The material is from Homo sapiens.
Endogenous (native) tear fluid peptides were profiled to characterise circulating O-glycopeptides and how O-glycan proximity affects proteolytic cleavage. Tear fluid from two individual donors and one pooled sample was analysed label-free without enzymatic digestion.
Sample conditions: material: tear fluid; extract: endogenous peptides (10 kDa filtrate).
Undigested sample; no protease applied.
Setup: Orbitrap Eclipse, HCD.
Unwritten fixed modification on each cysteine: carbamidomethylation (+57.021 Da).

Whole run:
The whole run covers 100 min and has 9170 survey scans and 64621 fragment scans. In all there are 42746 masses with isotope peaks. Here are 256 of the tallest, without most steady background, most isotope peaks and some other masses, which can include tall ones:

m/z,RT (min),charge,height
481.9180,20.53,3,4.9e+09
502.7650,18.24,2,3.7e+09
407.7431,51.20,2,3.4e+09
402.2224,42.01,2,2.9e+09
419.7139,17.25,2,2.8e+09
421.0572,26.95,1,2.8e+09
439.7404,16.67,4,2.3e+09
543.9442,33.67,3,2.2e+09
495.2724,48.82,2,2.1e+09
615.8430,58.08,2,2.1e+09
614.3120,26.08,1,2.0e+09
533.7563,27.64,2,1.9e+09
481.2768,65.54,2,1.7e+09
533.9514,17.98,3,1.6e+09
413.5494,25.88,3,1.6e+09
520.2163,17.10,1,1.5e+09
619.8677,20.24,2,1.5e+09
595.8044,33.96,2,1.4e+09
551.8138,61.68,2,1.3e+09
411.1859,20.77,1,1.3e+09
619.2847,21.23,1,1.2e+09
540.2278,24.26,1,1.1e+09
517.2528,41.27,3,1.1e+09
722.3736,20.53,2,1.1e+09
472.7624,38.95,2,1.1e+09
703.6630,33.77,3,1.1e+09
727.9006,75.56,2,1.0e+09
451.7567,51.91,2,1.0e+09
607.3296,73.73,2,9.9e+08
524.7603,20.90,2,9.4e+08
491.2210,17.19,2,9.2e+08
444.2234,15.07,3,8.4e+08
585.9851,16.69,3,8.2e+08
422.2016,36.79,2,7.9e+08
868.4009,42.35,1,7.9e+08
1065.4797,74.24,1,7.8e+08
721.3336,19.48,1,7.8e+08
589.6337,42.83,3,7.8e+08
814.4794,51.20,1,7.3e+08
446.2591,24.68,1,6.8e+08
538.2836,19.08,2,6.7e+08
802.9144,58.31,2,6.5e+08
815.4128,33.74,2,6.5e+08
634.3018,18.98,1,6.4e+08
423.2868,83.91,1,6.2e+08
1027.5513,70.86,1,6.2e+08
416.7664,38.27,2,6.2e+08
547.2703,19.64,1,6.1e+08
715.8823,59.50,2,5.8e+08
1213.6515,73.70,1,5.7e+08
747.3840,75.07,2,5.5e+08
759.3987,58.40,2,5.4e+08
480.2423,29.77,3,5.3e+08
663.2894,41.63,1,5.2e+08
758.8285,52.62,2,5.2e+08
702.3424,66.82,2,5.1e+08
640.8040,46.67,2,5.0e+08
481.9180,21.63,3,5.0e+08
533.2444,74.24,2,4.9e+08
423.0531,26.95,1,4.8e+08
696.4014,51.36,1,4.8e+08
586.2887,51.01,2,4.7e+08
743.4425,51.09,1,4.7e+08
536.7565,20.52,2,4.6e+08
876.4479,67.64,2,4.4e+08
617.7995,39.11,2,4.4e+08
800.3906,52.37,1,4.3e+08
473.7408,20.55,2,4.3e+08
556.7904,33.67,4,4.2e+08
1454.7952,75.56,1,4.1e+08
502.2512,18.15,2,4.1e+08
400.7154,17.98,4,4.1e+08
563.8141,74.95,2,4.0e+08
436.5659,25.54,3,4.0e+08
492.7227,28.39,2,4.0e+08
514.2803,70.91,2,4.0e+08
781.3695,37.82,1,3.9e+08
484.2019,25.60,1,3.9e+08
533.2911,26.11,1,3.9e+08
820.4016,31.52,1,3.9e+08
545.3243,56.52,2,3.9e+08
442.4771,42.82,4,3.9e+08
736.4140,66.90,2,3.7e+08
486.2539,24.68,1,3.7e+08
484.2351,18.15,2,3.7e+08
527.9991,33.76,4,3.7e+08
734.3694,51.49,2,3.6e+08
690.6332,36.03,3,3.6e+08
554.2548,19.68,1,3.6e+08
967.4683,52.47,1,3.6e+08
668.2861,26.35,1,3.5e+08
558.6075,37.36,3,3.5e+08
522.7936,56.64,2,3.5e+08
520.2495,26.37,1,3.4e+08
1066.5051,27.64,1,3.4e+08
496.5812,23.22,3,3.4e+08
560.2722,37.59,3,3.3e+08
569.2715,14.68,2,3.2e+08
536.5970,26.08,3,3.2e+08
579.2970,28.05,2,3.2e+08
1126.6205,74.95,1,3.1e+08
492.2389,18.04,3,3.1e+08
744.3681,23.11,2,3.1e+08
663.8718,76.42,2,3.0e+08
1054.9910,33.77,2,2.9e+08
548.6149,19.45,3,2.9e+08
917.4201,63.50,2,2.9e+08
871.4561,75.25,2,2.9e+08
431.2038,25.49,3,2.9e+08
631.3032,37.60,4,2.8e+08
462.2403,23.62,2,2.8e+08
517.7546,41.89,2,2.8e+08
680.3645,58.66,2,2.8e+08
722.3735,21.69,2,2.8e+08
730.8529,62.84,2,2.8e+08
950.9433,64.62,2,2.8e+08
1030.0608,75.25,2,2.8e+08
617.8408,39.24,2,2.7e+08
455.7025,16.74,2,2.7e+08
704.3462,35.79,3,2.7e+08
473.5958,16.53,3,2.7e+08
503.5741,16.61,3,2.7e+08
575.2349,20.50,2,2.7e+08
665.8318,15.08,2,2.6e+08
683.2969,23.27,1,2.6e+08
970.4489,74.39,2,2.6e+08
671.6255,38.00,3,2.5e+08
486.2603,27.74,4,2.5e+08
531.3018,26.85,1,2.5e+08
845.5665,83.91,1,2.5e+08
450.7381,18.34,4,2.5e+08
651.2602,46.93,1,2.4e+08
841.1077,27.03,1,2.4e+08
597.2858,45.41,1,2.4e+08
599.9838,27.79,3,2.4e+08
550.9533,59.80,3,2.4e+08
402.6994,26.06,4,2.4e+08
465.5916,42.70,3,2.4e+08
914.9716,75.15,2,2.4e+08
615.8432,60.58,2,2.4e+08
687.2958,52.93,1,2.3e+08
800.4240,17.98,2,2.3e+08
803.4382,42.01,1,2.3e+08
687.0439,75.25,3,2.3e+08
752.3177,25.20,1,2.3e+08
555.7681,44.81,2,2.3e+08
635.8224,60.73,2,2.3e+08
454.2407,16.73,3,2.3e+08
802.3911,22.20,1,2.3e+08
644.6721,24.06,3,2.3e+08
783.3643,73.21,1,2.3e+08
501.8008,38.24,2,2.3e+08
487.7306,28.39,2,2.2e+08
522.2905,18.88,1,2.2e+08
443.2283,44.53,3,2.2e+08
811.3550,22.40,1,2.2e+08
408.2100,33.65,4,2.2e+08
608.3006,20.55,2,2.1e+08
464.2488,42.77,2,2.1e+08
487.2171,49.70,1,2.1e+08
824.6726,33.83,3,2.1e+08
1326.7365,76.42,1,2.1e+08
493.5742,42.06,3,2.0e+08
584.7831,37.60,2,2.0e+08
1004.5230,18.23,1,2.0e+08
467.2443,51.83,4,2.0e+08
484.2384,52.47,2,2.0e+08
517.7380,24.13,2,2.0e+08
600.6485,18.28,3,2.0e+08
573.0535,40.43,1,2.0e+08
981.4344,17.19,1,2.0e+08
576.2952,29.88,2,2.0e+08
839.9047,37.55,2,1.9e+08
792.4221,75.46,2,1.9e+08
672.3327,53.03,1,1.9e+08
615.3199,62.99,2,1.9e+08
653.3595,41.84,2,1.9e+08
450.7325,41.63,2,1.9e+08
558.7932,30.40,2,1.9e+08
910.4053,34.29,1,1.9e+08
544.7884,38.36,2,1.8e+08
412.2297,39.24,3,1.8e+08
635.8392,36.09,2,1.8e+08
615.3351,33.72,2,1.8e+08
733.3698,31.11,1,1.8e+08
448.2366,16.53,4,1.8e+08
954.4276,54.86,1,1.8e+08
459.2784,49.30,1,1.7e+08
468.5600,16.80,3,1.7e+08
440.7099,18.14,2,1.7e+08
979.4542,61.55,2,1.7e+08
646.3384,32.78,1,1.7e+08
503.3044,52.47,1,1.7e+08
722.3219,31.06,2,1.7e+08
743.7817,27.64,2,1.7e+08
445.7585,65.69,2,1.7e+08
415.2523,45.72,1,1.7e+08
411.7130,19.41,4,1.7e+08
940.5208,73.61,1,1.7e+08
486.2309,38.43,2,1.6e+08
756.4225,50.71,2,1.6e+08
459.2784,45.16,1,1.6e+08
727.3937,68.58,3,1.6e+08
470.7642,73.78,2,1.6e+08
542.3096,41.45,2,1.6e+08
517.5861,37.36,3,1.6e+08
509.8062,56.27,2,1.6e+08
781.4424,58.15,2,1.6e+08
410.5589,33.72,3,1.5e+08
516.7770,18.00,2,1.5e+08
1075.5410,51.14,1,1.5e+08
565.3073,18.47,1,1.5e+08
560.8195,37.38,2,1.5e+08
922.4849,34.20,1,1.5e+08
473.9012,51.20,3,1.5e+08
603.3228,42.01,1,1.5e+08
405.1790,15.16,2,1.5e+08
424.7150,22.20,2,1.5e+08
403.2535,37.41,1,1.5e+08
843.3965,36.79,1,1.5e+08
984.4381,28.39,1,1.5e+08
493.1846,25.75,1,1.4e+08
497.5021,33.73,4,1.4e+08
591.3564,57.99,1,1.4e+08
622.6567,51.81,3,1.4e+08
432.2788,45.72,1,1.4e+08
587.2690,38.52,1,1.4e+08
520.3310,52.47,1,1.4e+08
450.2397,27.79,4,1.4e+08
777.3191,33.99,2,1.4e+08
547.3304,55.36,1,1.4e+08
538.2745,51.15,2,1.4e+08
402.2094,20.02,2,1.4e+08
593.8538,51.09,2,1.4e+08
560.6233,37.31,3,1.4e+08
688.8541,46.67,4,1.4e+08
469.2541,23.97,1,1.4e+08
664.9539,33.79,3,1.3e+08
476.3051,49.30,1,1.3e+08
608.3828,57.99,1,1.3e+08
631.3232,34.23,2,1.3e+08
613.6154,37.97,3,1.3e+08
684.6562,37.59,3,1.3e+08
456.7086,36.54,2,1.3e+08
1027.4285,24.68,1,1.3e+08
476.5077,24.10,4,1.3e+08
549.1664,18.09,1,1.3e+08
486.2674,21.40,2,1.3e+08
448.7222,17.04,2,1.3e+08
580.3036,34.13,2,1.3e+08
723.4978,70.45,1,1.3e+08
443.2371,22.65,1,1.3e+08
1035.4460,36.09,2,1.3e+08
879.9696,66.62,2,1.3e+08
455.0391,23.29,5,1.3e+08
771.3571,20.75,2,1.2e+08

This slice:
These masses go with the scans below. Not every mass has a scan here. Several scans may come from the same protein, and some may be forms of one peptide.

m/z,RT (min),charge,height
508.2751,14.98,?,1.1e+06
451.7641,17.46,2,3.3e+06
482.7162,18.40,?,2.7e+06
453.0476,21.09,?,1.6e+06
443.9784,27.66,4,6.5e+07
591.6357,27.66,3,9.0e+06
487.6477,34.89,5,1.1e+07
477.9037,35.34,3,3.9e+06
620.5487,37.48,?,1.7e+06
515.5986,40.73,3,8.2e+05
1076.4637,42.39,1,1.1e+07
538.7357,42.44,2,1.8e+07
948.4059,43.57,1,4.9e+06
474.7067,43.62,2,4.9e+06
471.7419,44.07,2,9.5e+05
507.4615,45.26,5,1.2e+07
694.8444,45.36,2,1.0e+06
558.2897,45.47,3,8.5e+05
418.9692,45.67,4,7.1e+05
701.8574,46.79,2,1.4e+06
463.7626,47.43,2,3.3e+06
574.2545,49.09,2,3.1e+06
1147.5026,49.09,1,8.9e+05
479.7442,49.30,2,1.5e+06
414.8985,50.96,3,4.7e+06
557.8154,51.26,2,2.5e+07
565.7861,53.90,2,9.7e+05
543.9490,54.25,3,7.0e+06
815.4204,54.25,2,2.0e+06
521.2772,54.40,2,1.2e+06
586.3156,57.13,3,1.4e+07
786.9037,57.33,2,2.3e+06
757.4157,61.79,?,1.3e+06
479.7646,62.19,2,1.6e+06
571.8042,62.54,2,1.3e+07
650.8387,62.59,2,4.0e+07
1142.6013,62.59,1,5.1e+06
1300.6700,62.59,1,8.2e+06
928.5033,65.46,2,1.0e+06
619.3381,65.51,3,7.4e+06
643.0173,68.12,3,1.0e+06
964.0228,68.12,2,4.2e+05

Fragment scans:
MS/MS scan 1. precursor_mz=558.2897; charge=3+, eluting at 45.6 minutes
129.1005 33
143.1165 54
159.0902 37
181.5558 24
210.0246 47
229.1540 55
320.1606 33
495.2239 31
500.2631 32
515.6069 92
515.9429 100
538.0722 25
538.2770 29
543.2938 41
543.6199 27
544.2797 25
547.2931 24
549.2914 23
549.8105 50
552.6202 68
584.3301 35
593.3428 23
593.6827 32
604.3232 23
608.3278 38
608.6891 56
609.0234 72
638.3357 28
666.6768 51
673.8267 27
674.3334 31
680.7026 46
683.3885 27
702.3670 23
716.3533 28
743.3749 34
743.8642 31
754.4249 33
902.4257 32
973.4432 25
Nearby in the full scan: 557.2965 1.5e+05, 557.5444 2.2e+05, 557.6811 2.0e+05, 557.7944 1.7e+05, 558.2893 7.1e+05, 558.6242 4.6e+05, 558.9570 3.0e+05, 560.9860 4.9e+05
Peptide: GIRAWVAWRNRCQ
Confidence in the match: 90%
Protein: Lysozyme C (LYZ, P61626)
Marked peaks:
143.12 → a_2
159.09 → W immonium
552.62 → p-NH3+++
584.33 → b_5
673.83 → y_10++
674.33 → y_10++ 13C
683.39 → b_6
743.37 → y_11-NH3++
754.42 → b_7
973.44 → y_7-NH3

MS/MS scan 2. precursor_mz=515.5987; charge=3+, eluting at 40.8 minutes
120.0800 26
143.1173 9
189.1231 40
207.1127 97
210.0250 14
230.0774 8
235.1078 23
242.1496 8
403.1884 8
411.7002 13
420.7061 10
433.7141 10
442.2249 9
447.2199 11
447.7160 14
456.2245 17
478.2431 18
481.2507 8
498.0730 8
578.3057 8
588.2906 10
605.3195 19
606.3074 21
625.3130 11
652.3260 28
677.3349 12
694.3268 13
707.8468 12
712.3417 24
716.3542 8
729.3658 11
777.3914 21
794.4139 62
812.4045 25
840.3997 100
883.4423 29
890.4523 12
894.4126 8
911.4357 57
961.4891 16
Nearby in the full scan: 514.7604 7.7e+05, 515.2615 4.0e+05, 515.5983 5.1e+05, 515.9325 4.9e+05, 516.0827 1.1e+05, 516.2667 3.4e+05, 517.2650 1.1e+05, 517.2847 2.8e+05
Peptide: LQDNIADAVACAKR
Confidence in the match: 90%
Protein: Lysozyme C (LYZ, P61626)
Marked peaks:
242.15 → b_2
481.25 → y_9++
588.29 → y_5-NH3
605.32 → y_5
652.33 → y_12++
707.85 → y_13-NH3++
716.35 → y_13++
890.45 → y_8
961.49 → y_9
Likely also present: SFSRFSQAV/2 at m/z 514.76, with y_2 189.12, b_2 235.11, b_4 478.24, b_5 625.31, b_6 712.34, y_7 794.41, b_7 840.40, b_8 911.44

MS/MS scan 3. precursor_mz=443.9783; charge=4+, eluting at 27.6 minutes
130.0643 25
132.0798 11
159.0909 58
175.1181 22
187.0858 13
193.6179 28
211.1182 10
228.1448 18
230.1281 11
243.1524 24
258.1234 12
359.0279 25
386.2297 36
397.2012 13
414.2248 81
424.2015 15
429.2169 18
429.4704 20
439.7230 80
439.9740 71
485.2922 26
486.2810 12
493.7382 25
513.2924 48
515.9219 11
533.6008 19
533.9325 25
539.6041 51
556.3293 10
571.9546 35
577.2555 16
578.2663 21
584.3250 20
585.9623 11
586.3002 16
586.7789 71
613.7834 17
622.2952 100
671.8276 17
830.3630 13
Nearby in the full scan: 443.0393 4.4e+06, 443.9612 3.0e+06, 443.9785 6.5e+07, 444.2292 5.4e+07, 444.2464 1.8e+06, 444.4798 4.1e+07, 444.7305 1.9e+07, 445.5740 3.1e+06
Peptide: RAWVAWRNRCQNR
Confidence in the match: 99%
Protein: Lysozyme C (LYZ, P61626)
Marked peaks:
159.09 → W immonium
175.12 → y_1
211.12 → b_2-NH3
228.14 → b_2
230.13 → internal AW-CO
258.12 → internal AW
386.23 → a_3
397.20 → y_8+++
414.22 → b_3
424.20 → y_6++
439.72 → p-NH3++++
439.97 → p-NH3++++ 13C
493.74 → y_7-NH3++
513.29 → b_4
515.92 → y_11+++
533.60 → b_12+++
533.93 → b_12+++ 13C
539.60 → y_12+++
577.26 → y_4
584.33 → b_5
586.78 → y_8-NH3++
622.30 → y_9-NH3++
671.83 → y_10-NH3++
830.36 → y_6-NH3

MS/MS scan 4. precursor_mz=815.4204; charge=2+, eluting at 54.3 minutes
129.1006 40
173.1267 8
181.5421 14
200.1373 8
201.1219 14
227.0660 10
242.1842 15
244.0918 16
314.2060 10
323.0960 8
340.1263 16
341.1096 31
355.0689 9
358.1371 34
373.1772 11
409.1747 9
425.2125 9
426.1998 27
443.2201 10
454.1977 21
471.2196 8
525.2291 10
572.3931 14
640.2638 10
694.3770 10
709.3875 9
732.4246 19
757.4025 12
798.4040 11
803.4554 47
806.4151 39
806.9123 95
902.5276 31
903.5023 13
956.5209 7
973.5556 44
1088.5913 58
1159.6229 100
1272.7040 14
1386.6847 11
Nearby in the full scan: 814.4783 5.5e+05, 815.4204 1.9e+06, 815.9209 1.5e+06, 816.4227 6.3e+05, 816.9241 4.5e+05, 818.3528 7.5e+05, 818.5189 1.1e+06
Peptide: QDNIADAVACAKRVV
Confidence in the match: 99%
Protein: Lysozyme C (LYZ, P61626)
Marked peaks:
200.14 → internal AK
227.07 → b_2-NH3
244.09 → b_2
340.13 → b_3-H2O
341.11 → b_3-NH3
358.14 → b_3
454.20 → b_4-NH3
471.22 → b_4
525.23 → b_5-NH3
572.39 → y_5
640.26 → b_6-NH3
732.42 → y_6
803.46 → y_7
806.42 → p-H2O++
806.91 → p-NH3++
902.53 → y_8
956.52 → y_9-NH3
973.56 → y_9
1088.59 → y_10
1159.62 → y_11
1272.70 → y_12

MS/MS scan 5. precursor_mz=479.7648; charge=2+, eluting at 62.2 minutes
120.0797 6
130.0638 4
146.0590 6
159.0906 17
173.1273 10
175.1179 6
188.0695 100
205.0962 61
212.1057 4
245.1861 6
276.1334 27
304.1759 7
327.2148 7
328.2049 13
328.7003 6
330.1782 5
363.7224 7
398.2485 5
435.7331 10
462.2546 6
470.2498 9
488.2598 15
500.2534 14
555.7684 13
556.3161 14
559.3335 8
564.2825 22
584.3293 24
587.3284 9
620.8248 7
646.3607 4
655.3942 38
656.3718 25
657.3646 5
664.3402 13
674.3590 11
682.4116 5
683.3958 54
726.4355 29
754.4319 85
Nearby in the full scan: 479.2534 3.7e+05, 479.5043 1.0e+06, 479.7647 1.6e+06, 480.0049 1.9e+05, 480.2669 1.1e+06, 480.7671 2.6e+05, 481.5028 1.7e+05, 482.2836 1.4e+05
Against scan 1, the neutral mass is about 714.33 Da lighter. The peaks in common include scan 1's b_5, b_6 and b_7.
Peptide: GIRAWVAW
Confidence in the match: 99%
Protein: Lysozyme C (LYZ, P61626)
Marked peaks:
159.09 → W immonium
205.10 → y_1
276.13 → y_2
327.21 → b_3
398.25 → b_4
584.33 → b_5
683.40 → b_6
726.44 → a_7
754.43 → b_7

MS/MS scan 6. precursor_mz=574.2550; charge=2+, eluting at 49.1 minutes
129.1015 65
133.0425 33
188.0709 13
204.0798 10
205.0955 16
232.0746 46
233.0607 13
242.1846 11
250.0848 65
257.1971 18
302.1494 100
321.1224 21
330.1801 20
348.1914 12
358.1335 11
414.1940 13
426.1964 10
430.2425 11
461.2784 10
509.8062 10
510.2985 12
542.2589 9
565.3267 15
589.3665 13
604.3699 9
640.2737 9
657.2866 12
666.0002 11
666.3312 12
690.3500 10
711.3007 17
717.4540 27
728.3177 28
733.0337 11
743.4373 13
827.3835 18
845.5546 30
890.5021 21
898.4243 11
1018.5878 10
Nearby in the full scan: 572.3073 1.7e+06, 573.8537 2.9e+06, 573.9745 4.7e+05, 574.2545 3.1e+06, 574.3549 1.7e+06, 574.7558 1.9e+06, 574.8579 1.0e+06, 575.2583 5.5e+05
Peptide: QDNIADAVACA
Confidence in the match: 99%
Protein: Lysozyme C (LYZ, P61626)
Marked peaks:
133.04 → C(cam) immonium
232.07 → y_2-H2O
250.08 → y_2
321.12 → y_3
358.13 → b_3
414.19 → internal DNIA
542.26 → b_5
657.29 → b_6
711.30 → b_7-NH3
728.32 → b_7
827.38 → b_8
898.42 → b_9

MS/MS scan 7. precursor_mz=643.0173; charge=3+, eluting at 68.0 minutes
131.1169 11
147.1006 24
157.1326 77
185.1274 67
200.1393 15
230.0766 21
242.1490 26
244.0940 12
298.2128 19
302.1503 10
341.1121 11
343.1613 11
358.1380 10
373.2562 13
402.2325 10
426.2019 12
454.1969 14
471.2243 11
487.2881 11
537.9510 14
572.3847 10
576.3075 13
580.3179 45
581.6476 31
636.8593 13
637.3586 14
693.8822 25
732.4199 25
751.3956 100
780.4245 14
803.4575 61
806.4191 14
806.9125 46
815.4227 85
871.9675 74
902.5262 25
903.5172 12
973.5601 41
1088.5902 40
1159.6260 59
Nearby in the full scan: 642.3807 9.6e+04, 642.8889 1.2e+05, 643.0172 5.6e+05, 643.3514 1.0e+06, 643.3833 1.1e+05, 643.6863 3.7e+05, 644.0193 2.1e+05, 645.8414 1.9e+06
Compared with scan 4, this peptide measures about 297.20 Da heavier. The peaks in common include that scan's y_5, y_6, y_7, y_8, y_9, y_10 and y_11.
Peptide: ALLQDNIADAVACAKRVV
Confidence in the match: 99%
Protein: Lysozyme C (LYZ, P61626)
Marked peaks:
157.13 → a_2
185.13 → b_2
200.14 → internal AK
230.08 → internal DN
242.15 → internal LQ
244.09 → internal QD
298.21 → b_3
343.16 → internal DNI
358.14 → internal QDN
373.26 → y_3
402.23 → y_7++
471.22 → internal LQDN
487.29 → y_9++
572.38 → y_5
580.32 → y_11++
581.65 → y_16+++
636.86 → y_12++
637.36 → y_12++ 13C
693.88 → y_13++
732.42 → y_6
751.40 → y_14++
803.46 → y_7
806.42 → y_15-H2O++
806.91 → y_15-NH3++
815.42 → y_15++
871.97 → y_16++
902.53 → y_8
973.56 → y_9
1088.59 → y_10
1159.63 → y_11

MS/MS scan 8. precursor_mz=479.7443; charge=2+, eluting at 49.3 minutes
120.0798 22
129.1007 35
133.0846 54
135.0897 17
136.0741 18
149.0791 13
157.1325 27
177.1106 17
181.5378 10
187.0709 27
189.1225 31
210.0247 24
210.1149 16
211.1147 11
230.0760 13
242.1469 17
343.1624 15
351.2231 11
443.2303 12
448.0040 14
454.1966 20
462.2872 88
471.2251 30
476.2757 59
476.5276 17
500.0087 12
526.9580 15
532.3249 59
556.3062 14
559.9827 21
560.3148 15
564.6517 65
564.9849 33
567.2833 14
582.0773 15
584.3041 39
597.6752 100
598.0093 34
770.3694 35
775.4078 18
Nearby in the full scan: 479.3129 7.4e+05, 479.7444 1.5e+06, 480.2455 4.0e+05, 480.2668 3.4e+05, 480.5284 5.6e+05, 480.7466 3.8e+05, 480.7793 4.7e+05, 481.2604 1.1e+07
Peptide: LQDNIADAV
Confidence in the match: 70%
Protein: Lysozyme C (LYZ, P61626), if the peptide is right
Marked peaks:
189.12 → y_2
242.15 → b_2
454.20 → b_4-NH3
471.23 → b_4
556.31 → a_5
567.28 → b_5-NH3
584.30 → b_5
770.37 → b_7

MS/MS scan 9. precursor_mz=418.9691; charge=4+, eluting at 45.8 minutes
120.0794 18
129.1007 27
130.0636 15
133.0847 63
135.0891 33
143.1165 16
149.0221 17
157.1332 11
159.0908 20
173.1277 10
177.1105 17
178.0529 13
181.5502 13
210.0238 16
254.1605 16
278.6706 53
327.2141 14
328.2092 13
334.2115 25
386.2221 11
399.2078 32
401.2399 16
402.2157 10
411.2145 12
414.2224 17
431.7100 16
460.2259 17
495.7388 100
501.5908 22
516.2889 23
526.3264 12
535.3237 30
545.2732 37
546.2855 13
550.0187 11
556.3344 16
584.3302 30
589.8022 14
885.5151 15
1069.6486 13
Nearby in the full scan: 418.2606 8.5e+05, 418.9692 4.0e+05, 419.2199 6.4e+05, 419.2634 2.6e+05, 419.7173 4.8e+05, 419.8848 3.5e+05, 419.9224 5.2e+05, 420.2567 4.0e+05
Peptide: GIRAWVAWRNRCQ
Confidence in the match: 90%
Protein: Lysozyme C (LYZ, P61626)
Marked peaks:
143.12 → a_2
159.09 → W immonium
327.21 → b_3
414.22 → internal RAW
495.74 → y_7++
501.59 → y_11+++
545.27 → y_8++
556.33 → a_5
584.33 → b_5

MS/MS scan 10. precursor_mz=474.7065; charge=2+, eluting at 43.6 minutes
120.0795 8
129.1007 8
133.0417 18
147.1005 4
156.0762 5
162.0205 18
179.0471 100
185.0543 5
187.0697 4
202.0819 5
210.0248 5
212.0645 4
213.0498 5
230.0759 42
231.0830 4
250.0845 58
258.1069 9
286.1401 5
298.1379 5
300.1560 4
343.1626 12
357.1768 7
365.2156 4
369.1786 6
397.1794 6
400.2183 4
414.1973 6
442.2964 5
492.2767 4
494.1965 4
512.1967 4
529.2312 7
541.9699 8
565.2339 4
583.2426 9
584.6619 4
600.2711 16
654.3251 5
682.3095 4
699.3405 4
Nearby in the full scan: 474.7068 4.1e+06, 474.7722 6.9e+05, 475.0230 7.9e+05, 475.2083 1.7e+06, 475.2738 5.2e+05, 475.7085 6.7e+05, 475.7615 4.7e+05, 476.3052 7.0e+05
Relative to scan 6, this peptide measures about 199.10 Da lighter. Shifted by that mass: that scan's b_5 to 343.16 (b_3 here), b_7 to 529.23 (b_5 here), b_9 to 699.34 (b_7 here).
Peptide: DNIADAVAC
Confidence in the match: 99%
Protein: Lysozyme C (LYZ, P61626)
Marked peaks:
133.04 → C(cam) immonium
179.05 → y_1
187.07 → internal AD
202.08 → a_2
212.06 → b_2-H2O
213.05 → b_2-NH3
230.08 → b_2
250.08 → y_2
258.11 → internal ADA
286.14 → internal DAV
300.16 → internal IAD
343.16 → b_3
357.18 → internal ADAV
397.18 → b_4-NH3
414.20 → b_4
512.20 → b_5-NH3
529.23 → b_5
583.24 → b_6-NH3
600.27 → b_6
682.31 → b_7-NH3
699.34 → b_7

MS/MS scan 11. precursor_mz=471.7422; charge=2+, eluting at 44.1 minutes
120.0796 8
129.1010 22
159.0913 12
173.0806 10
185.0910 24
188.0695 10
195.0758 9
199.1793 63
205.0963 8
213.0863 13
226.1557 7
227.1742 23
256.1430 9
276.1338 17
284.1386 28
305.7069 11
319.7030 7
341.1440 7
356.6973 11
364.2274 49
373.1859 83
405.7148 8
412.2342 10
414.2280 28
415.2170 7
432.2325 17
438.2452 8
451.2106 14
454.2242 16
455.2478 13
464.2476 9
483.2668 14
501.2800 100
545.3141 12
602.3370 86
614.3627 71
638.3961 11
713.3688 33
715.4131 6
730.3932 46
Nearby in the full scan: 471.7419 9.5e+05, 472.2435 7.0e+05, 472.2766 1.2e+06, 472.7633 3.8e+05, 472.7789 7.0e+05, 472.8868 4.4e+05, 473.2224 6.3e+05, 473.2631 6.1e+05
Peptide: DPQGIRAW
Confidence in the match: 99%
Protein: Lysozyme C (LYZ, P61626)
Marked peaks:
159.09 → W immonium
185.09 → a_2
195.08 → b_2-H2O
205.10 → y_1
213.09 → b_2
276.13 → y_2
341.14 → b_3
405.71 → y_7-NH3++
414.23 → y_7++
432.23 → y_3
545.31 → y_4
602.34 → y_5
713.37 → y_6-NH3
730.39 → y_6

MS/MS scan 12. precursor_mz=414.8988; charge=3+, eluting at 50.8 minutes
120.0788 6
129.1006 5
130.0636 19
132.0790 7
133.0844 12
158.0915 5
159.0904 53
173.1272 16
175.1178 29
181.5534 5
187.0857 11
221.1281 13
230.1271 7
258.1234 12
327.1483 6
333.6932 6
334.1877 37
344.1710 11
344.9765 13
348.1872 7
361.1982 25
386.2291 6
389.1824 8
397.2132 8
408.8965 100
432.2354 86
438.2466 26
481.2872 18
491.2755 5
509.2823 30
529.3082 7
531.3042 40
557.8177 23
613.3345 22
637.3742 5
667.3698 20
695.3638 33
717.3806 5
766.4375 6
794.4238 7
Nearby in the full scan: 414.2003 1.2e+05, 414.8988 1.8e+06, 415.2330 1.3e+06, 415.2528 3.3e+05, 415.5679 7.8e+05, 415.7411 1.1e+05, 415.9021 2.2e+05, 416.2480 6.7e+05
Peptide: QGIRAWVAWR
Confidence in the match: 99%
Protein: Lysozyme C (LYZ, P61626)
Marked peaks:
158.09 → a_2
159.09 → W immonium
175.12 → y_1
230.13 → internal AW-CO
258.12 → internal AW
344.17 → y_2-NH3
348.19 → b_6-NH3++
361.20 → y_2
408.90 → p-H2O+++
432.24 → y_3
438.25 → b_4-NH3
509.28 → b_5-NH3
529.31 → y_8++
531.30 → y_4
557.82 → y_9++
695.36 → b_6-NH3
717.38 → y_5
794.42 → b_7-NH3

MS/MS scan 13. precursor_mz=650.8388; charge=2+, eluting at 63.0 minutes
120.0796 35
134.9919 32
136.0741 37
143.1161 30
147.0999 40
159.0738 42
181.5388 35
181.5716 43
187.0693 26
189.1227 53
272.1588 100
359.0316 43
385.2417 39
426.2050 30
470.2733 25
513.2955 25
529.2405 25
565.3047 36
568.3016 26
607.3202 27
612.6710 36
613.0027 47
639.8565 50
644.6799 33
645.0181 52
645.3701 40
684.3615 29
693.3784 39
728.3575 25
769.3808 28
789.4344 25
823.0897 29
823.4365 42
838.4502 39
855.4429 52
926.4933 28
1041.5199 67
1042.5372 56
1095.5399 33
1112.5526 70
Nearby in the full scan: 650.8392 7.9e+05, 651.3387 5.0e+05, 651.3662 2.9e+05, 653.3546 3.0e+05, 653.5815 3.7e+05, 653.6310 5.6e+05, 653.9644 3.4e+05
Peptide: SALLQDNIADAVA
Confidence in the match: 99%
Protein: Lysozyme C (LYZ, P61626)
Marked peaks:
159.07 → b_2
189.12 → y_2
272.16 → b_3
385.24 → b_4
513.30 → b_5
855.44 → b_8
926.49 → b_9
1041.52 → b_10
1095.54 → b_11-NH3
1112.55 → b_11

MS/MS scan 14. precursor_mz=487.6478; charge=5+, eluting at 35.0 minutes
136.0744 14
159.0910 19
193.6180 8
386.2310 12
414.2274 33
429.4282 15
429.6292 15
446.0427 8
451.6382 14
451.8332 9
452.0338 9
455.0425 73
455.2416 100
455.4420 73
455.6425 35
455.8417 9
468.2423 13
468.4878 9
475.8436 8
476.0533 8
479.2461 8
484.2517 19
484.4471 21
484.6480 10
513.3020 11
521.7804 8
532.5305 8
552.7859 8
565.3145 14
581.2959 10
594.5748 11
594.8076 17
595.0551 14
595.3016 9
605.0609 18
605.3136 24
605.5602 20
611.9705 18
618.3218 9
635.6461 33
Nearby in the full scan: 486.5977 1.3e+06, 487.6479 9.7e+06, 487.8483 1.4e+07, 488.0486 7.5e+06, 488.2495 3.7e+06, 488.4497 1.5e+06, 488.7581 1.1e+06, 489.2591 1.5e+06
Peptide: RAWVAWRNRCQNRDVRQY
Confidence in the match: 60%
Protein: Lysozyme C (LYZ, P61626), if the peptide is right
Marked peaks:
136.07 → Y immonium
159.09 → W immonium
386.23 → a_3
414.23 → b_3
455.24 → b_7-NH3++
484.25 → p-NH3^5
513.30 → b_4
565.31 → y_4

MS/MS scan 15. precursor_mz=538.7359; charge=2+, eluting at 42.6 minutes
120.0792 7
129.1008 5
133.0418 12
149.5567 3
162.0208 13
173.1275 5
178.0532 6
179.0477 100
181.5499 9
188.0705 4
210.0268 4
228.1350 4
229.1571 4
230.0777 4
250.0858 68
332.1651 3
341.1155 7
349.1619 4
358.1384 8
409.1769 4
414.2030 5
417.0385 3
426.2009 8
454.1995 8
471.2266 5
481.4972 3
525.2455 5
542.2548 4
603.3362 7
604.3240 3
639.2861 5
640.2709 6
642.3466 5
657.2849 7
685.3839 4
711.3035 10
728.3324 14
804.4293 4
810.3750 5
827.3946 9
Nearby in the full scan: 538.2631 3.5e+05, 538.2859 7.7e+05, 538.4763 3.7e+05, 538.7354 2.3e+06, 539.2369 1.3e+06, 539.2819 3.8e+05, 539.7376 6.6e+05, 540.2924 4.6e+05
Against scan 6, this peptide measures about 71.04 Da lighter. Recurring here: scan 6's b_3, b_5, b_6, b_7 and b_8. Moved by the same mass: scan 6's y_2 to 179.05 (y_1 here), y_3 to 250.09 (y_2 here).
Peptide: QDNIADAVAC
Confidence in the match: 99%
Protein: Lysozyme C (LYZ, P61626)
Marked peaks:
133.04 → C(cam) immonium
179.05 → y_1
228.14 → internal NI
230.08 → internal DN
250.09 → y_2
341.12 → b_3-NH3
358.14 → b_3
414.20 → internal DNIA
454.20 → b_4-NH3
471.23 → b_4
542.25 → b_5
657.28 → b_6
711.30 → b_7-NH3
728.33 → b_7
810.38 → b_8-NH3
827.39 → b_8

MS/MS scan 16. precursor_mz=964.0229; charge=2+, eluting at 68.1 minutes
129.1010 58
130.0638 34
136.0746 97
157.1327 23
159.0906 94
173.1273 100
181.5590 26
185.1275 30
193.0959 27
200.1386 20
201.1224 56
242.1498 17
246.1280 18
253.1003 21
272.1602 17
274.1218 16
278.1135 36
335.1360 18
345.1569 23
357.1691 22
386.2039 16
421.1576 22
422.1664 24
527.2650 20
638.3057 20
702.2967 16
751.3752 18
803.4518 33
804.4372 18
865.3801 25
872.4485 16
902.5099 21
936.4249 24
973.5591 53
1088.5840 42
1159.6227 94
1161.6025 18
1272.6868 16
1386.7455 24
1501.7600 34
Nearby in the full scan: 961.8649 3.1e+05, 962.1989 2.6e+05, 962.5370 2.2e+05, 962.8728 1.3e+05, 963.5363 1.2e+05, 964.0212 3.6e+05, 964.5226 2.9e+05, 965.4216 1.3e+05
The same neutral mass as scan 7, in a different charge state and at about the same time. Recurring here: scan 7's b_2, y_7, y_8, y_9, y_10 and y_11.
Peptide: ALLQDNIADAVACAKRVV
Confidence in the match: 99%
Protein: Lysozyme C (LYZ, P61626)
Marked peaks:
157.13 → a_2
185.13 → b_2
242.15 → internal AVA
638.31 → b_6-NH3
803.45 → y_7
902.51 → y_8
973.56 → y_9
1088.58 → y_10
1159.62 → y_11
1272.69 → y_12
1386.75 → y_13
1501.76 → y_14

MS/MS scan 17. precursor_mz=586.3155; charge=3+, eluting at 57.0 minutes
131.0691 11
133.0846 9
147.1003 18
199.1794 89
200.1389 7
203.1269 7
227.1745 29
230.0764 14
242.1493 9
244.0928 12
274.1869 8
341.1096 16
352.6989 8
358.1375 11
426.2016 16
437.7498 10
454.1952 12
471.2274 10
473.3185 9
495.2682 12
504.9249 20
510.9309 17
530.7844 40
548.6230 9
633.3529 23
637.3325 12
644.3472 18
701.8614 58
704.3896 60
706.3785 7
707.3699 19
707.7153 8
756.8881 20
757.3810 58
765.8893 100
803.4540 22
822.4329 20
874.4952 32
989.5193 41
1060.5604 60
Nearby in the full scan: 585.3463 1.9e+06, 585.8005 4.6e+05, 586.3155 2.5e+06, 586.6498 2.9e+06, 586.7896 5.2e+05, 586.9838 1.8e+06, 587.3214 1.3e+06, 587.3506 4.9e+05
Compared with scan 7, this peptide measures about 170.11 Da lighter. Shifted by that mass, divided by the ion's charge: that scan's y_7 to 633.35 (y_5 here), y_9 to 803.45 (y_7 here), y_11 to 989.52 (y_9 here), y_11++ to 495.27 (y_9++ here).
Peptide: LLQDNIADAVACAKRV
Confidence in the match: 99%
Protein: Lysozyme C (LYZ, P61626)
Marked peaks:
199.18 → a_2
200.14 → internal AK
227.17 → b_2
230.08 → internal DN
242.15 → internal LQ
244.09 → internal QD
274.19 → y_2
352.70 → y_6++
358.14 → internal QDN
437.75 → y_8++
473.32 → y_4
495.27 → y_9++
510.93 → y_14+++
530.78 → y_10++
548.62 → y_15+++
633.35 → y_5
644.35 → y_12++
701.86 → y_13++
704.39 → y_6
756.89 → y_14-H2O++
757.38 → y_14-NH3++
765.89 → y_14++
803.45 → y_7
822.43 → y_15++
874.50 → y_8
989.52 → y_9
1060.56 → y_10

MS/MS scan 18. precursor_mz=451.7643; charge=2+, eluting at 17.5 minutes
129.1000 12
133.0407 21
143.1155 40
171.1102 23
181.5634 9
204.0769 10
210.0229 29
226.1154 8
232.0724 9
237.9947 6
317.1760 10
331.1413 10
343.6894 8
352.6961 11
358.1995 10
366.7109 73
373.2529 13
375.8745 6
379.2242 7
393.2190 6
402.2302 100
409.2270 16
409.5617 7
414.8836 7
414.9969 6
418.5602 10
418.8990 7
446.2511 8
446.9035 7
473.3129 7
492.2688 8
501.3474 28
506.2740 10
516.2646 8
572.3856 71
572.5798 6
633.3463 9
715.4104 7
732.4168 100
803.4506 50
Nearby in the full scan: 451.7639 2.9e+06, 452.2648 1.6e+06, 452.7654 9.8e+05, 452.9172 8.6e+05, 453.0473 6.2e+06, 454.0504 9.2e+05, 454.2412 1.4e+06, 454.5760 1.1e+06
Relative to scan 4, this peptide measures about 727.31 Da lighter. Shared peaks include scan 4's y_5, y_6 and y_7.
Peptide: VACAKRVV
Confidence in the match: 99%
Protein: Lysozyme C (LYZ, P61626)
Marked peaks:
133.04 → C(cam) immonium
143.12 → a_2
171.11 → b_2
204.08 → internal AC-CO
232.07 → internal AC
331.14 → b_3
343.69 → b_6++
358.20 → y_6-NH3++
366.71 → y_6++
373.25 → y_3
393.22 → b_7++
402.23 → y_7++
501.35 → y_4
516.26 → internal CAKR
572.39 → y_5
732.42 → y_6
803.45 → y_7

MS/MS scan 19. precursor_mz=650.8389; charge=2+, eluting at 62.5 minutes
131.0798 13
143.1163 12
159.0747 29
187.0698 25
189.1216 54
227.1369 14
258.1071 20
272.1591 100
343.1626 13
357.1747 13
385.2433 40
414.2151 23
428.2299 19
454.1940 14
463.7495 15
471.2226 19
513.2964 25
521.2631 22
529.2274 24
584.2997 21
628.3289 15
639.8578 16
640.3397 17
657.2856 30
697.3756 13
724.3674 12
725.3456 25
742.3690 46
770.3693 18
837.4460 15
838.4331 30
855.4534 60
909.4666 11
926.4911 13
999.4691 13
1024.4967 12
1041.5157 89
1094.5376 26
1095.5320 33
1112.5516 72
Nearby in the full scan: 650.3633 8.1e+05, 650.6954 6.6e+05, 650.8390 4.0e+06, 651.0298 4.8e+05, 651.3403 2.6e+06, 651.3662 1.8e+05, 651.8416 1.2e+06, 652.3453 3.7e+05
The same precursor as scan 13. The peaks in common include scan 13's b_3, b_4, b_5, b_8, b_9, b_10, b_11 and y_2.
Peptide: SALLQDNIADAVA
Confidence in the match: 99%
Protein: Lysozyme C (LYZ, P61626)
Marked peaks:
131.08 → a_2
159.07 → b_2
187.07 → internal AD
189.12 → y_2
258.11 → internal ADA
272.16 → b_3
357.17 → y_4-H2O
385.24 → b_4
513.30 → b_5
628.33 → b_6
724.37 → b_7-H2O
725.35 → b_7-NH3
742.37 → b_7
770.37 → y_8-H2O
837.45 → b_8-H2O
838.43 → b_8-NH3
855.45 → b_8
909.47 → b_9-NH3
926.49 → b_9
1024.50 → b_10-NH3
1041.52 → b_10
1094.54 → b_11-H2O
1095.53 → b_11-NH3
1112.55 → b_11

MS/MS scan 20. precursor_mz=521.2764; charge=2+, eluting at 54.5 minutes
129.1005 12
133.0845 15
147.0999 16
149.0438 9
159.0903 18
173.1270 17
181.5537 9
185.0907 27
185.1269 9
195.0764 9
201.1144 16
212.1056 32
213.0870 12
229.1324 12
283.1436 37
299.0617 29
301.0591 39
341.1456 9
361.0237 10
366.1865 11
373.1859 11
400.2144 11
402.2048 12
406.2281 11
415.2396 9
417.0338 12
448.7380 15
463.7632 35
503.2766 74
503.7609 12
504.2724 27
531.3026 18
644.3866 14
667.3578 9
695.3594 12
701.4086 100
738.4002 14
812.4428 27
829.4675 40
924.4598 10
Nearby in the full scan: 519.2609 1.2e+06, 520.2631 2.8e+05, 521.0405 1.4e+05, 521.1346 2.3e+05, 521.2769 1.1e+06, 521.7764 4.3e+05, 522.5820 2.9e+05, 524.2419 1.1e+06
Compared with scan 11, the neutral mass is about 99.07 Da heavier. The peaks in common include scan 11's b_2 and b_3. Moved by the same mass, divided by the ion's charge: scan 11's y_3 to 531.30 (y_4 here), y_4 to 644.39 (y_5 here), y_5 to 701.41 (y_6 here), y_6 to 829.47 (y_7 here), y_7++ to 463.76 (y_8++ here).
Peptide: DPQGIRAWV
Confidence in the match: 99%
Protein: Lysozyme C (LYZ, P61626)
Marked peaks:
159.09 → W immonium
185.09 → a_2
195.08 → b_2-H2O
213.09 → b_2
341.15 → b_3
415.24 → y_7++
463.76 → y_8++
531.30 → y_4
644.39 → y_5
667.36 → b_6
701.41 → y_6
812.44 → y_7-NH3
829.47 → y_7
924.46 → b_8

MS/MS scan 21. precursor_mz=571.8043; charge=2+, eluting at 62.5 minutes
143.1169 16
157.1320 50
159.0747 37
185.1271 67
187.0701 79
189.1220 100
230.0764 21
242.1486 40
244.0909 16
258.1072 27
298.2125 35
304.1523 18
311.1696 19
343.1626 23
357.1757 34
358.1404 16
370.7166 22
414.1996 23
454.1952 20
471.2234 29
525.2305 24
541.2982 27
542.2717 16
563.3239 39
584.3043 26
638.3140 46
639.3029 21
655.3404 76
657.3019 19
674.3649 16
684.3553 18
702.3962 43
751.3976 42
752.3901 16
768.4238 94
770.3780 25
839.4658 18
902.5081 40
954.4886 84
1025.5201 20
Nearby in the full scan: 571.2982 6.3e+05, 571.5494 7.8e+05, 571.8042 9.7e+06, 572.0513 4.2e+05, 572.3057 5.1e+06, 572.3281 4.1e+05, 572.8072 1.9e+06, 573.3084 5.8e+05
Against scan 7, this peptide measures about 784.44 Da lighter. Shared peaks include that scan's b_2 and b_3. Shifted by that mass: scan 7's y_9 to 189.12 (y_2 here), y_10 to 304.15 (y_3 here).
Peptide: ALLQDNIADAV
Confidence in the match: 99%
Protein: Lysozyme C (LYZ, P61626)
Marked peaks:
157.13 → a_2
159.07 → internal AD-CO
185.13 → b_2
187.07 → internal AD
189.12 → y_2
230.08 → internal DN
242.15 → internal LQ
244.09 → internal QD
258.11 → internal ADA
298.21 → b_3
304.15 → y_3
343.16 → internal DNI
357.18 → y_4-H2O
414.20 → internal DNIA
541.30 → b_5
584.30 → y_6-H2O
638.31 → b_6-NH3
655.34 → b_6
751.40 → b_7-NH3
768.42 → b_7
839.47 → b_8
954.49 → b_9
1025.52 → b_10

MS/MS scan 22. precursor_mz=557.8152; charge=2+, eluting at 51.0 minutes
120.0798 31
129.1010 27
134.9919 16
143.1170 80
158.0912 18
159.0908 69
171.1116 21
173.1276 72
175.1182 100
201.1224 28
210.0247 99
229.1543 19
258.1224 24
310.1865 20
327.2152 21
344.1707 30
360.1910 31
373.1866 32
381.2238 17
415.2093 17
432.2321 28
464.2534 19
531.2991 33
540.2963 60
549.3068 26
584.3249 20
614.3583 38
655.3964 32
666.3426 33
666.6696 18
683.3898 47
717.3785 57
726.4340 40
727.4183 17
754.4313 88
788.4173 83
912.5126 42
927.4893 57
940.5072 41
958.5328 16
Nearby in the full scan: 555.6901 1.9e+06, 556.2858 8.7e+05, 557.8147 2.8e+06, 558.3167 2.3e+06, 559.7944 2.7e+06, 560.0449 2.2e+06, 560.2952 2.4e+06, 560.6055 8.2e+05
Relative to scan 12, this peptide measures about 128.06 Da lighter. Shared peaks include that scan's y_1, y_3, y_4 and y_5.
Peptide: GIRAWVAWR
Confidence in the match: 99%
Protein: Lysozyme C (LYZ, P61626)
Marked peaks:
143.12 → a_2
158.09 → y_1-NH3
159.09 → W immonium
171.11 → b_2
175.12 → y_1
258.12 → internal AW
310.19 → b_3-NH3
327.22 → b_3
344.17 → y_2-NH3
381.22 → b_4-NH3
415.21 → y_3-NH3
432.23 → y_3
464.25 → y_7-NH3++
531.30 → y_4
549.31 → p-NH3++
584.32 → b_5
655.40 → a_6
683.39 → b_6
717.38 → y_5
726.43 → a_7
754.43 → b_7
788.42 → y_6
912.51 → a_8
927.49 → y_7-NH3
940.51 → b_8

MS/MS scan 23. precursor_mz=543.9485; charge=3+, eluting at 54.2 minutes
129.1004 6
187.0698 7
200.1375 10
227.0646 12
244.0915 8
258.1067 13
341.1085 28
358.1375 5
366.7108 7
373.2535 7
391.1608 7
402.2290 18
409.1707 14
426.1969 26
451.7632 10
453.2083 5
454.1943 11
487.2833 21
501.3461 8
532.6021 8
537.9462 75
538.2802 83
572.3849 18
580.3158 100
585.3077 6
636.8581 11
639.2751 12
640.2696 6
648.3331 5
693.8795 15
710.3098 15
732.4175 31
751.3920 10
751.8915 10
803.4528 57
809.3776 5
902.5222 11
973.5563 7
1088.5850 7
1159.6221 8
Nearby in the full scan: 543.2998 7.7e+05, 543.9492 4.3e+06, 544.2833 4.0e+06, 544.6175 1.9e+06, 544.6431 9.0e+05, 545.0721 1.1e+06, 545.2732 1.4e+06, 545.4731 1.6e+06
Same neutral mass as scan 4, at another charge and at about the same time. Shared peaks include that scan's b_3, y_5, y_6, y_7, y_8, y_9, y_10 and y_11.
Peptide: QDNIADAVACAKRVV
Confidence in the match: 99%
Protein: Lysozyme C (LYZ, P61626)
Marked peaks:
187.07 → internal AD
200.14 → internal AK
227.06 → b_2-NH3
244.09 → b_2
258.11 → internal ADA
341.11 → b_3-NH3
358.14 → b_3
366.71 → y_6++
373.25 → y_3
402.23 → y_7++
451.76 → y_8++
453.21 → b_4-H2O
454.19 → b_4-NH3
487.28 → y_9++
501.35 → y_4
537.95 → p-H2O+++
538.28 → p-NH3+++
572.38 → y_5
580.32 → y_11++
636.86 → y_12++
639.28 → b_6-H2O
693.88 → y_13++
710.31 → b_7-H2O
732.42 → y_6
751.39 → y_14++
751.89 → y_14++ 13C
803.45 → y_7
809.38 → b_8-H2O
902.52 → y_8
973.56 → y_9
1088.59 → y_10
1159.62 → y_11

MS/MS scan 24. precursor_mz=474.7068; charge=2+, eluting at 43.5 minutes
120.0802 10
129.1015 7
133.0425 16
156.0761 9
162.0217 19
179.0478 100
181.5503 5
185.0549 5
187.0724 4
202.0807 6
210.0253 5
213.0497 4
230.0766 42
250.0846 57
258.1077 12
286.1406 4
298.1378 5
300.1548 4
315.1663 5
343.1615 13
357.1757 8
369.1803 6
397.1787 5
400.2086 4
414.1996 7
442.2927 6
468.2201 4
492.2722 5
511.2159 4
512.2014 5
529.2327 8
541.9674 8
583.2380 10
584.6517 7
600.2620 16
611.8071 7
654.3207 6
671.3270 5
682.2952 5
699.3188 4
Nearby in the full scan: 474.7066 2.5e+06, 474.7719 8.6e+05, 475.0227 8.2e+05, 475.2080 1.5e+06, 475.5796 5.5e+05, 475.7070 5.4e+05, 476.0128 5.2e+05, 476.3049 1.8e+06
Same precursor as scan 10 and at about the same time. Recurring here: scan 10's b_2, b_3, b_4, b_5, b_6, y_1 and y_2.
Peptide: DNIADAVAC
Confidence in the match: 99%
Protein: Lysozyme C (LYZ, P61626)
Marked peaks:
133.04 → C(cam) immonium
179.05 → y_1
187.07 → internal AD
202.08 → a_2
213.05 → b_2-NH3
230.08 → b_2
250.08 → y_2
258.11 → internal ADA
286.14 → internal DAV
300.15 → internal IAD
315.17 → a_3
343.16 → b_3
357.18 → internal ADAV
414.20 → b_4
511.22 → b_5-H2O
512.20 → b_5-NH3
529.23 → b_5
583.24 → b_6-NH3
600.26 → b_6
682.30 → b_7-NH3
699.32 → b_7

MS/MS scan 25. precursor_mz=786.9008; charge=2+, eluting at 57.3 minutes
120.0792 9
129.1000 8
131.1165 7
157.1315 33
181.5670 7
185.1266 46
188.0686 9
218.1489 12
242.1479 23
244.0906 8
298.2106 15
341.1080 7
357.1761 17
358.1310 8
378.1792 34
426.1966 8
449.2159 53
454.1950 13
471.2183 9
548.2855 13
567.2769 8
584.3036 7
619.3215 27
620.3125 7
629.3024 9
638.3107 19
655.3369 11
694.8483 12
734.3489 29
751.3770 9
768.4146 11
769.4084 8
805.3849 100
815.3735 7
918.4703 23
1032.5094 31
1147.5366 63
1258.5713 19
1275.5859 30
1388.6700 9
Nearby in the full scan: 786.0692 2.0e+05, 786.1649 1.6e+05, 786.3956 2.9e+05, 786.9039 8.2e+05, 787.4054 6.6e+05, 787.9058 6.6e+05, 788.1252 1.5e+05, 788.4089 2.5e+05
Against scan 7, the neutral mass is about 354.24 Da lighter. Recurring here: scan 7's b_2 and b_3. Moved by the same mass: that scan's y_5 to 218.15 (y_2 here), y_6 to 378.18 (y_3 here), y_7 to 449.22 (y_4 here), y_8 to 548.29 (y_5 here), y_9 to 619.32 (y_6 here).
Peptide: ALLQDNIADAVACAK
Confidence in the match: 99%
Protein: Lysozyme C (LYZ, P61626)
Marked peaks:
129.10 → y_1-H2O
157.13 → a_2
185.13 → b_2
218.15 → y_2
242.15 → internal LQ
244.09 → internal QD
298.21 → b_3
357.18 → internal LQD
378.18 → y_3
449.22 → y_4
471.22 → internal LQDN
548.29 → y_5
619.32 → y_6
629.30 → y_12-H2O++
638.31 → y_12++
655.34 → b_6
694.85 → y_13++
734.35 → y_7
751.38 → y_14++
768.41 → b_7
805.38 → y_8
918.47 → y_9
1032.51 → y_10
1147.54 → y_11
1258.57 → y_12-NH3
1275.59 → y_12
1388.67 → y_13

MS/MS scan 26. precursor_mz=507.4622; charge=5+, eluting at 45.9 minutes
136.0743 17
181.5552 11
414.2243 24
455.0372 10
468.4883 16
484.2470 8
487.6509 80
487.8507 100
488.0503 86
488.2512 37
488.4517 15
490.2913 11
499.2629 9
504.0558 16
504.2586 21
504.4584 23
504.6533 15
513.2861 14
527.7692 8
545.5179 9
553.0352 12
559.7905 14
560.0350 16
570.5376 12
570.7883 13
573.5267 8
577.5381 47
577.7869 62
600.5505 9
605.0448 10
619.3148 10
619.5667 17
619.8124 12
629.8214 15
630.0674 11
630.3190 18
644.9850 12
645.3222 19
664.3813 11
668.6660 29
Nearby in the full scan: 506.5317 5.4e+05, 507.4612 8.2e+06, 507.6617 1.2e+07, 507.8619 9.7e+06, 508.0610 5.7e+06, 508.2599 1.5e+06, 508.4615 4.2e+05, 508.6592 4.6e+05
Peptide: RAWVAWRNRCQNRDVRQYV
Confidence in the match: 60%
Protein: Lysozyme C (LYZ, P61626), if the peptide is right
Marked peaks:
136.07 → Y immonium
414.22 → b_3
504.06 → p-NH3^5
504.26 → p-NH3^5 13C
504.46 → p-NH3^5 13C2
513.29 → b_4
664.38 → y_5

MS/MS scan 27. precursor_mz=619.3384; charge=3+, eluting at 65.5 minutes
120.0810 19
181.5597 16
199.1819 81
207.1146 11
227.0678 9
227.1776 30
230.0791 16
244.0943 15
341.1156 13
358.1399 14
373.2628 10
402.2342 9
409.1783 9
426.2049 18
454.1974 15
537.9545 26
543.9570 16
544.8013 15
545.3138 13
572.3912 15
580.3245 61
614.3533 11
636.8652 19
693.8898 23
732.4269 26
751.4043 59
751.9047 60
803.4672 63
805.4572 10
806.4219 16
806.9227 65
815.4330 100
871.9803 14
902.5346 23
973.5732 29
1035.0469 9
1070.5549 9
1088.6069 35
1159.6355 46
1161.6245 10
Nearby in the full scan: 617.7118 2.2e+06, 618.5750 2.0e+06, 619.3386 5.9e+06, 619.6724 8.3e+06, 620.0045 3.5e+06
Against scan 7, this peptide measures about 71.04 Da lighter. Recurring here: scan 7's y_10, y_11, y_11++, y_12++, y_13++, y_14++, y_15++ and y_16++. Moved by the same mass: that scan's b_3 to 227.18 (b_2 here).
Peptide: LLQDNIADAVACAKRVV
Confidence in the match: 99%
Protein: Lysozyme C (LYZ, P61626)
Marked peaks:
199.18 → a_2
227.18 → b_2
230.08 → internal DN
244.09 → internal QD
358.14 → internal QDN
373.26 → y_3
402.23 → y_7++
543.96 → y_15+++
544.80 → y_10++
572.39 → y_5
580.32 → y_11++
636.87 → y_12++
693.89 → y_13++
732.43 → y_6
751.40 → y_14++
751.90 → y_14++ 13C
803.47 → y_7
806.42 → y_15-H2O++
806.92 → y_15-NH3++
815.43 → y_15++
871.98 → y_16++
902.53 → y_8
973.57 → y_9
1088.61 → y_10
1159.64 → y_11

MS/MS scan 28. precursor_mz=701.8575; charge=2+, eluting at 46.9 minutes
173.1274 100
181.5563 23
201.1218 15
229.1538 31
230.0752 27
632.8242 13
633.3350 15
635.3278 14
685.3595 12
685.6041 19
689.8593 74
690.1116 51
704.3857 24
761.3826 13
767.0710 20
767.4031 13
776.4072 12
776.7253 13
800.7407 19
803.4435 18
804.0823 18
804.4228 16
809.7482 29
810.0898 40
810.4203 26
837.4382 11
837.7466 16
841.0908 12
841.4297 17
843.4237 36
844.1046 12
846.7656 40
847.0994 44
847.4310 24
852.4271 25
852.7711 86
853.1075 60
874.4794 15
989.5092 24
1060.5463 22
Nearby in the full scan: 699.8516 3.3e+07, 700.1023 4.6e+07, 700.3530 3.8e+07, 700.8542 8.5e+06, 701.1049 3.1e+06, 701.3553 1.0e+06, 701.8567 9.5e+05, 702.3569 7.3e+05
Relative to scan 17, this peptide measures about 354.22 Da lighter. Recurring here: that scan's y_6, y_7, y_8, y_9 and y_10.
Peptide: DNIADAVACAKRV
Confidence in the match: 90%
Protein: Lysozyme C (LYZ, P61626)
Marked peaks:
230.08 → b_2
633.34 → y_5
635.33 → y_12-H2O++
704.39 → y_6
803.44 → y_7
874.48 → y_8
989.51 → y_9
1060.55 → y_10

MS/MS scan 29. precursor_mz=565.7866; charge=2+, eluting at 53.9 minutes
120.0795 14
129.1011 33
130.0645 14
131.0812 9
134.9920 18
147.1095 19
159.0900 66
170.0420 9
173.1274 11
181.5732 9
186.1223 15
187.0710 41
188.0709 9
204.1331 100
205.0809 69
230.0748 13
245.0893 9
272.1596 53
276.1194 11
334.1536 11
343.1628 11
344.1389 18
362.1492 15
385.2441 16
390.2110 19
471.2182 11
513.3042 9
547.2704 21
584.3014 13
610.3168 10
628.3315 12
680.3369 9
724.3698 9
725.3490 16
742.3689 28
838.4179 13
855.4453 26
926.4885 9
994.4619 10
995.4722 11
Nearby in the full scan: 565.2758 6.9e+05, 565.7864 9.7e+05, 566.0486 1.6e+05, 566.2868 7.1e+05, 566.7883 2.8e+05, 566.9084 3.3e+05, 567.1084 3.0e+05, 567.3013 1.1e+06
Compared with scan 13, this peptide measures about 170.10 Da lighter. Recurring here: that scan's b_3, b_4, b_5, b_8 and b_9.
Peptide: SALLQDNIADA
Confidence in the match: 99%
Protein: Lysozyme C (LYZ, P61626)
Marked peaks:
131.08 → a_2
187.07 → y_2-H2O
205.08 → y_2
230.07 → internal DN
272.16 → b_3
276.12 → y_3
343.16 → internal DNI
385.24 → b_4
471.22 → internal LQDN
513.30 → b_5
610.32 → b_6-H2O
628.33 → b_6
724.37 → b_7-H2O
725.35 → b_7-NH3
742.37 → b_7
838.42 → b_8-NH3
855.45 → b_8
926.49 → b_9

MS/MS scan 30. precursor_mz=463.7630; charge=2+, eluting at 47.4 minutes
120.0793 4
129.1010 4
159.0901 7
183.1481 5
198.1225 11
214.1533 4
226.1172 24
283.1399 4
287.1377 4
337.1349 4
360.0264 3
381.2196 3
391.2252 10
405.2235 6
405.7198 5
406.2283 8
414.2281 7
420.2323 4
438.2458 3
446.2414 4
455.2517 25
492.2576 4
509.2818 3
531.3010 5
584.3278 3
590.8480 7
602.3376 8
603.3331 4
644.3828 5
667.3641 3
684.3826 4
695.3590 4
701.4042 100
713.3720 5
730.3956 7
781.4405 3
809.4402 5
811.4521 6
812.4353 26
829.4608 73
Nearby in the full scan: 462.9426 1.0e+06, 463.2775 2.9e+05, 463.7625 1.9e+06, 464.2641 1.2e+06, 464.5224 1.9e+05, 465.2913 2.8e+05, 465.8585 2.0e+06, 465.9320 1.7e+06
Against scan 20, this peptide measures about 115.03 Da lighter. The peaks in common include scan 20's y_4, y_5, y_6 and y_7. Shifted by that mass: scan 20's b_3 to 226.12 (b_2 here), b_8 to 809.44 (b_7 here).
Peptide: PQGIRAWV
Confidence in the match: 99%
Protein: Lysozyme C (LYZ, P61626)
Marked peaks:
159.09 → W immonium
198.12 → a_2
226.12 → b_2
283.14 → b_3
405.22 → b_7++
455.25 → p-NH3++
531.30 → y_4
644.38 → y_5
684.38 → y_6-NH3
701.40 → y_6
781.44 → a_7
809.44 → b_7
812.44 → y_7-NH3
829.46 → y_7

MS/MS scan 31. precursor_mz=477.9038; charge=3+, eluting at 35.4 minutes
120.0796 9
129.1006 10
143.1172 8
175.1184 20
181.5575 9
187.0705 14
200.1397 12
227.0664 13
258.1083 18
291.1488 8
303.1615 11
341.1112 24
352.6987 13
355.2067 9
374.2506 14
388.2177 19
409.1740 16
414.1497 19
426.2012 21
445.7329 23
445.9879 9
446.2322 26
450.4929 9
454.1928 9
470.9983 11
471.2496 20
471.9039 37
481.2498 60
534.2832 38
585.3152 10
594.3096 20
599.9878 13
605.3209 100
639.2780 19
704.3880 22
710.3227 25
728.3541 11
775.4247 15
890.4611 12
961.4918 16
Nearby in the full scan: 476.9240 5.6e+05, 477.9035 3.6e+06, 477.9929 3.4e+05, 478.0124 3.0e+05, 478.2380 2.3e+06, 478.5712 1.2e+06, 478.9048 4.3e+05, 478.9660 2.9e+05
Relative to scan 2, this peptide measures about 113.08 Da lighter. Shared peaks include that scan's y_5, y_8, y_9 and y_9++.
Peptide: QDNIADAVACAKR
Confidence in the match: 99%
Protein: Lysozyme C (LYZ, P61626)
Marked peaks:
175.12 → y_1
187.07 → internal AD
200.14 → internal AK
227.07 → b_2-NH3
258.11 → internal ADA
303.16 → y_5++
341.11 → b_3-NH3
352.70 → y_6++
374.25 → y_3
388.22 → y_7++
445.73 → y_8++
454.19 → b_4-NH3
471.90 → p-H2O+++
481.25 → y_9++
534.28 → y_4
605.32 → y_5
639.28 → b_6-H2O
704.39 → y_6
710.32 → b_7-H2O
775.42 → y_7
890.46 → y_8
961.49 → y_9

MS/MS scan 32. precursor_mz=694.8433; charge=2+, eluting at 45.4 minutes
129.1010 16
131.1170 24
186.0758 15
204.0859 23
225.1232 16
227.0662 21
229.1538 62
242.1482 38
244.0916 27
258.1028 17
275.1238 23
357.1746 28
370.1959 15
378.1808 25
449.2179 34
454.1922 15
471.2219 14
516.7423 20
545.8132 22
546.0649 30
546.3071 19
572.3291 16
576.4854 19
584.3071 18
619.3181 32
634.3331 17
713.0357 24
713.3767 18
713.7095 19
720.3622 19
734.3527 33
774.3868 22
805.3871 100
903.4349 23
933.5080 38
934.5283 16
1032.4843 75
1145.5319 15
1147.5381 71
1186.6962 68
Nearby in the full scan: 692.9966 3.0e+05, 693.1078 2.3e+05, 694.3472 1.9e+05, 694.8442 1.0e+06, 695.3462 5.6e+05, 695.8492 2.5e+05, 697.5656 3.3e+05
Compared with scan 2, this peptide measures about 156.10 Da lighter. The peaks in common include scan 2's b_2. Shifted by that mass: that scan's y_5 to 449.22 (y_4 here), y_8 to 734.35 (y_7 here), y_9 to 805.39 (y_8 here).
Peptide: LQDNIADAVACAK
Confidence in the match: 99%
Protein: Lysozyme C (LYZ, P61626)
Marked peaks:
129.10 → y_1-H2O
225.12 → b_2-NH3
242.15 → b_2
357.17 → b_3
378.18 → y_3
449.22 → y_4
454.19 → b_4-NH3
471.22 → b_4
584.31 → b_5
619.32 → y_6
734.35 → y_7
805.39 → y_8
1147.54 → y_11

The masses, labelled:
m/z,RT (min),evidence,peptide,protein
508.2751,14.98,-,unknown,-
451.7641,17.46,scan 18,VACAKRVV,LYZ
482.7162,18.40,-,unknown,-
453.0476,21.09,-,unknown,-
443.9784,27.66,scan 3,RAWVAWRNRCQNR,LYZ
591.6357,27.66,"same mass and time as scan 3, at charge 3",RAWVAWRNRCQNR,LYZ
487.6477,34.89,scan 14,RAWVAWRNRCQNRDVRQY (uncertain),"LYZ, if the peptide is right"
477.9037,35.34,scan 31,QDNIADAVACAKR,LYZ
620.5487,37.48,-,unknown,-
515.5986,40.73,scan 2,LQDNIADAVACAKR,LYZ
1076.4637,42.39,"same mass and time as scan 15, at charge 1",QDNIADAVAC,LYZ
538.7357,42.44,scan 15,QDNIADAVAC,LYZ
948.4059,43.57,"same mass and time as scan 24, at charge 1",DNIADAVAC,LYZ
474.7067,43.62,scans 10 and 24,DNIADAVAC,LYZ
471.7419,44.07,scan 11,DPQGIRAW,LYZ
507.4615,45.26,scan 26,RAWVAWRNRCQNRDVRQYV (uncertain),"LYZ, if the peptide is right"
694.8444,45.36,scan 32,LQDNIADAVACAK,LYZ
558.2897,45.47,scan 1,GIRAWVAWRNRCQ,LYZ
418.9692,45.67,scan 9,GIRAWVAWRNRCQ,LYZ
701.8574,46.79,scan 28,DNIADAVACAKRV,LYZ
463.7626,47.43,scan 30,PQGIRAWV,LYZ
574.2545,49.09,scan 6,QDNIADAVACA,LYZ
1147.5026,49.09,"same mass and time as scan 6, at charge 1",QDNIADAVACA,LYZ
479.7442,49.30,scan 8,LQDNIADAV (uncertain),"LYZ, if the peptide is right"
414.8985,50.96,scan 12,QGIRAWVAWR,LYZ
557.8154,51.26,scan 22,GIRAWVAWR,LYZ
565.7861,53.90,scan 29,SALLQDNIADA,LYZ
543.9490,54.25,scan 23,QDNIADAVACAKRVV,LYZ
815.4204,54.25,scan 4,QDNIADAVACAKRVV,LYZ
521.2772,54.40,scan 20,DPQGIRAWV,LYZ
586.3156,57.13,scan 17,LLQDNIADAVACAKRV,LYZ
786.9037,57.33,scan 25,ALLQDNIADAVACAK,LYZ
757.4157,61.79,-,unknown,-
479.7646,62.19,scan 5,GIRAWVAW,LYZ
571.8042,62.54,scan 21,ALLQDNIADAV,LYZ
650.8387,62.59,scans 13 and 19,SALLQDNIADAVA,LYZ
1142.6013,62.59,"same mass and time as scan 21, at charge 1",ALLQDNIADAV,LYZ
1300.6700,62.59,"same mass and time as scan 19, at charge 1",SALLQDNIADAVA,LYZ
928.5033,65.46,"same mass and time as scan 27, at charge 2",LLQDNIADAVACAKRVV,LYZ
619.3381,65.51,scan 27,LLQDNIADAVACAKRVV,LYZ
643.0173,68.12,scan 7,ALLQDNIADAVACAKRVV,LYZ
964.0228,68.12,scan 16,ALLQDNIADAVACAKRVV,LYZ

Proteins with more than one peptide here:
- Scans 1, 2, 3, 4, 5, 6, 7, 9, 10, 11, 12, 13, 15, 16, 17, 18, 19, 20, 21, 22, 23, 24, 25, 27, 28, 29, 30, 31 and 32: 24 peptides of Lysozyme C (LYZ, P61626). These scans cover residues 100-118 and 120-137 of its 148 residues. Scans 8, 14 and 26 may belong here too.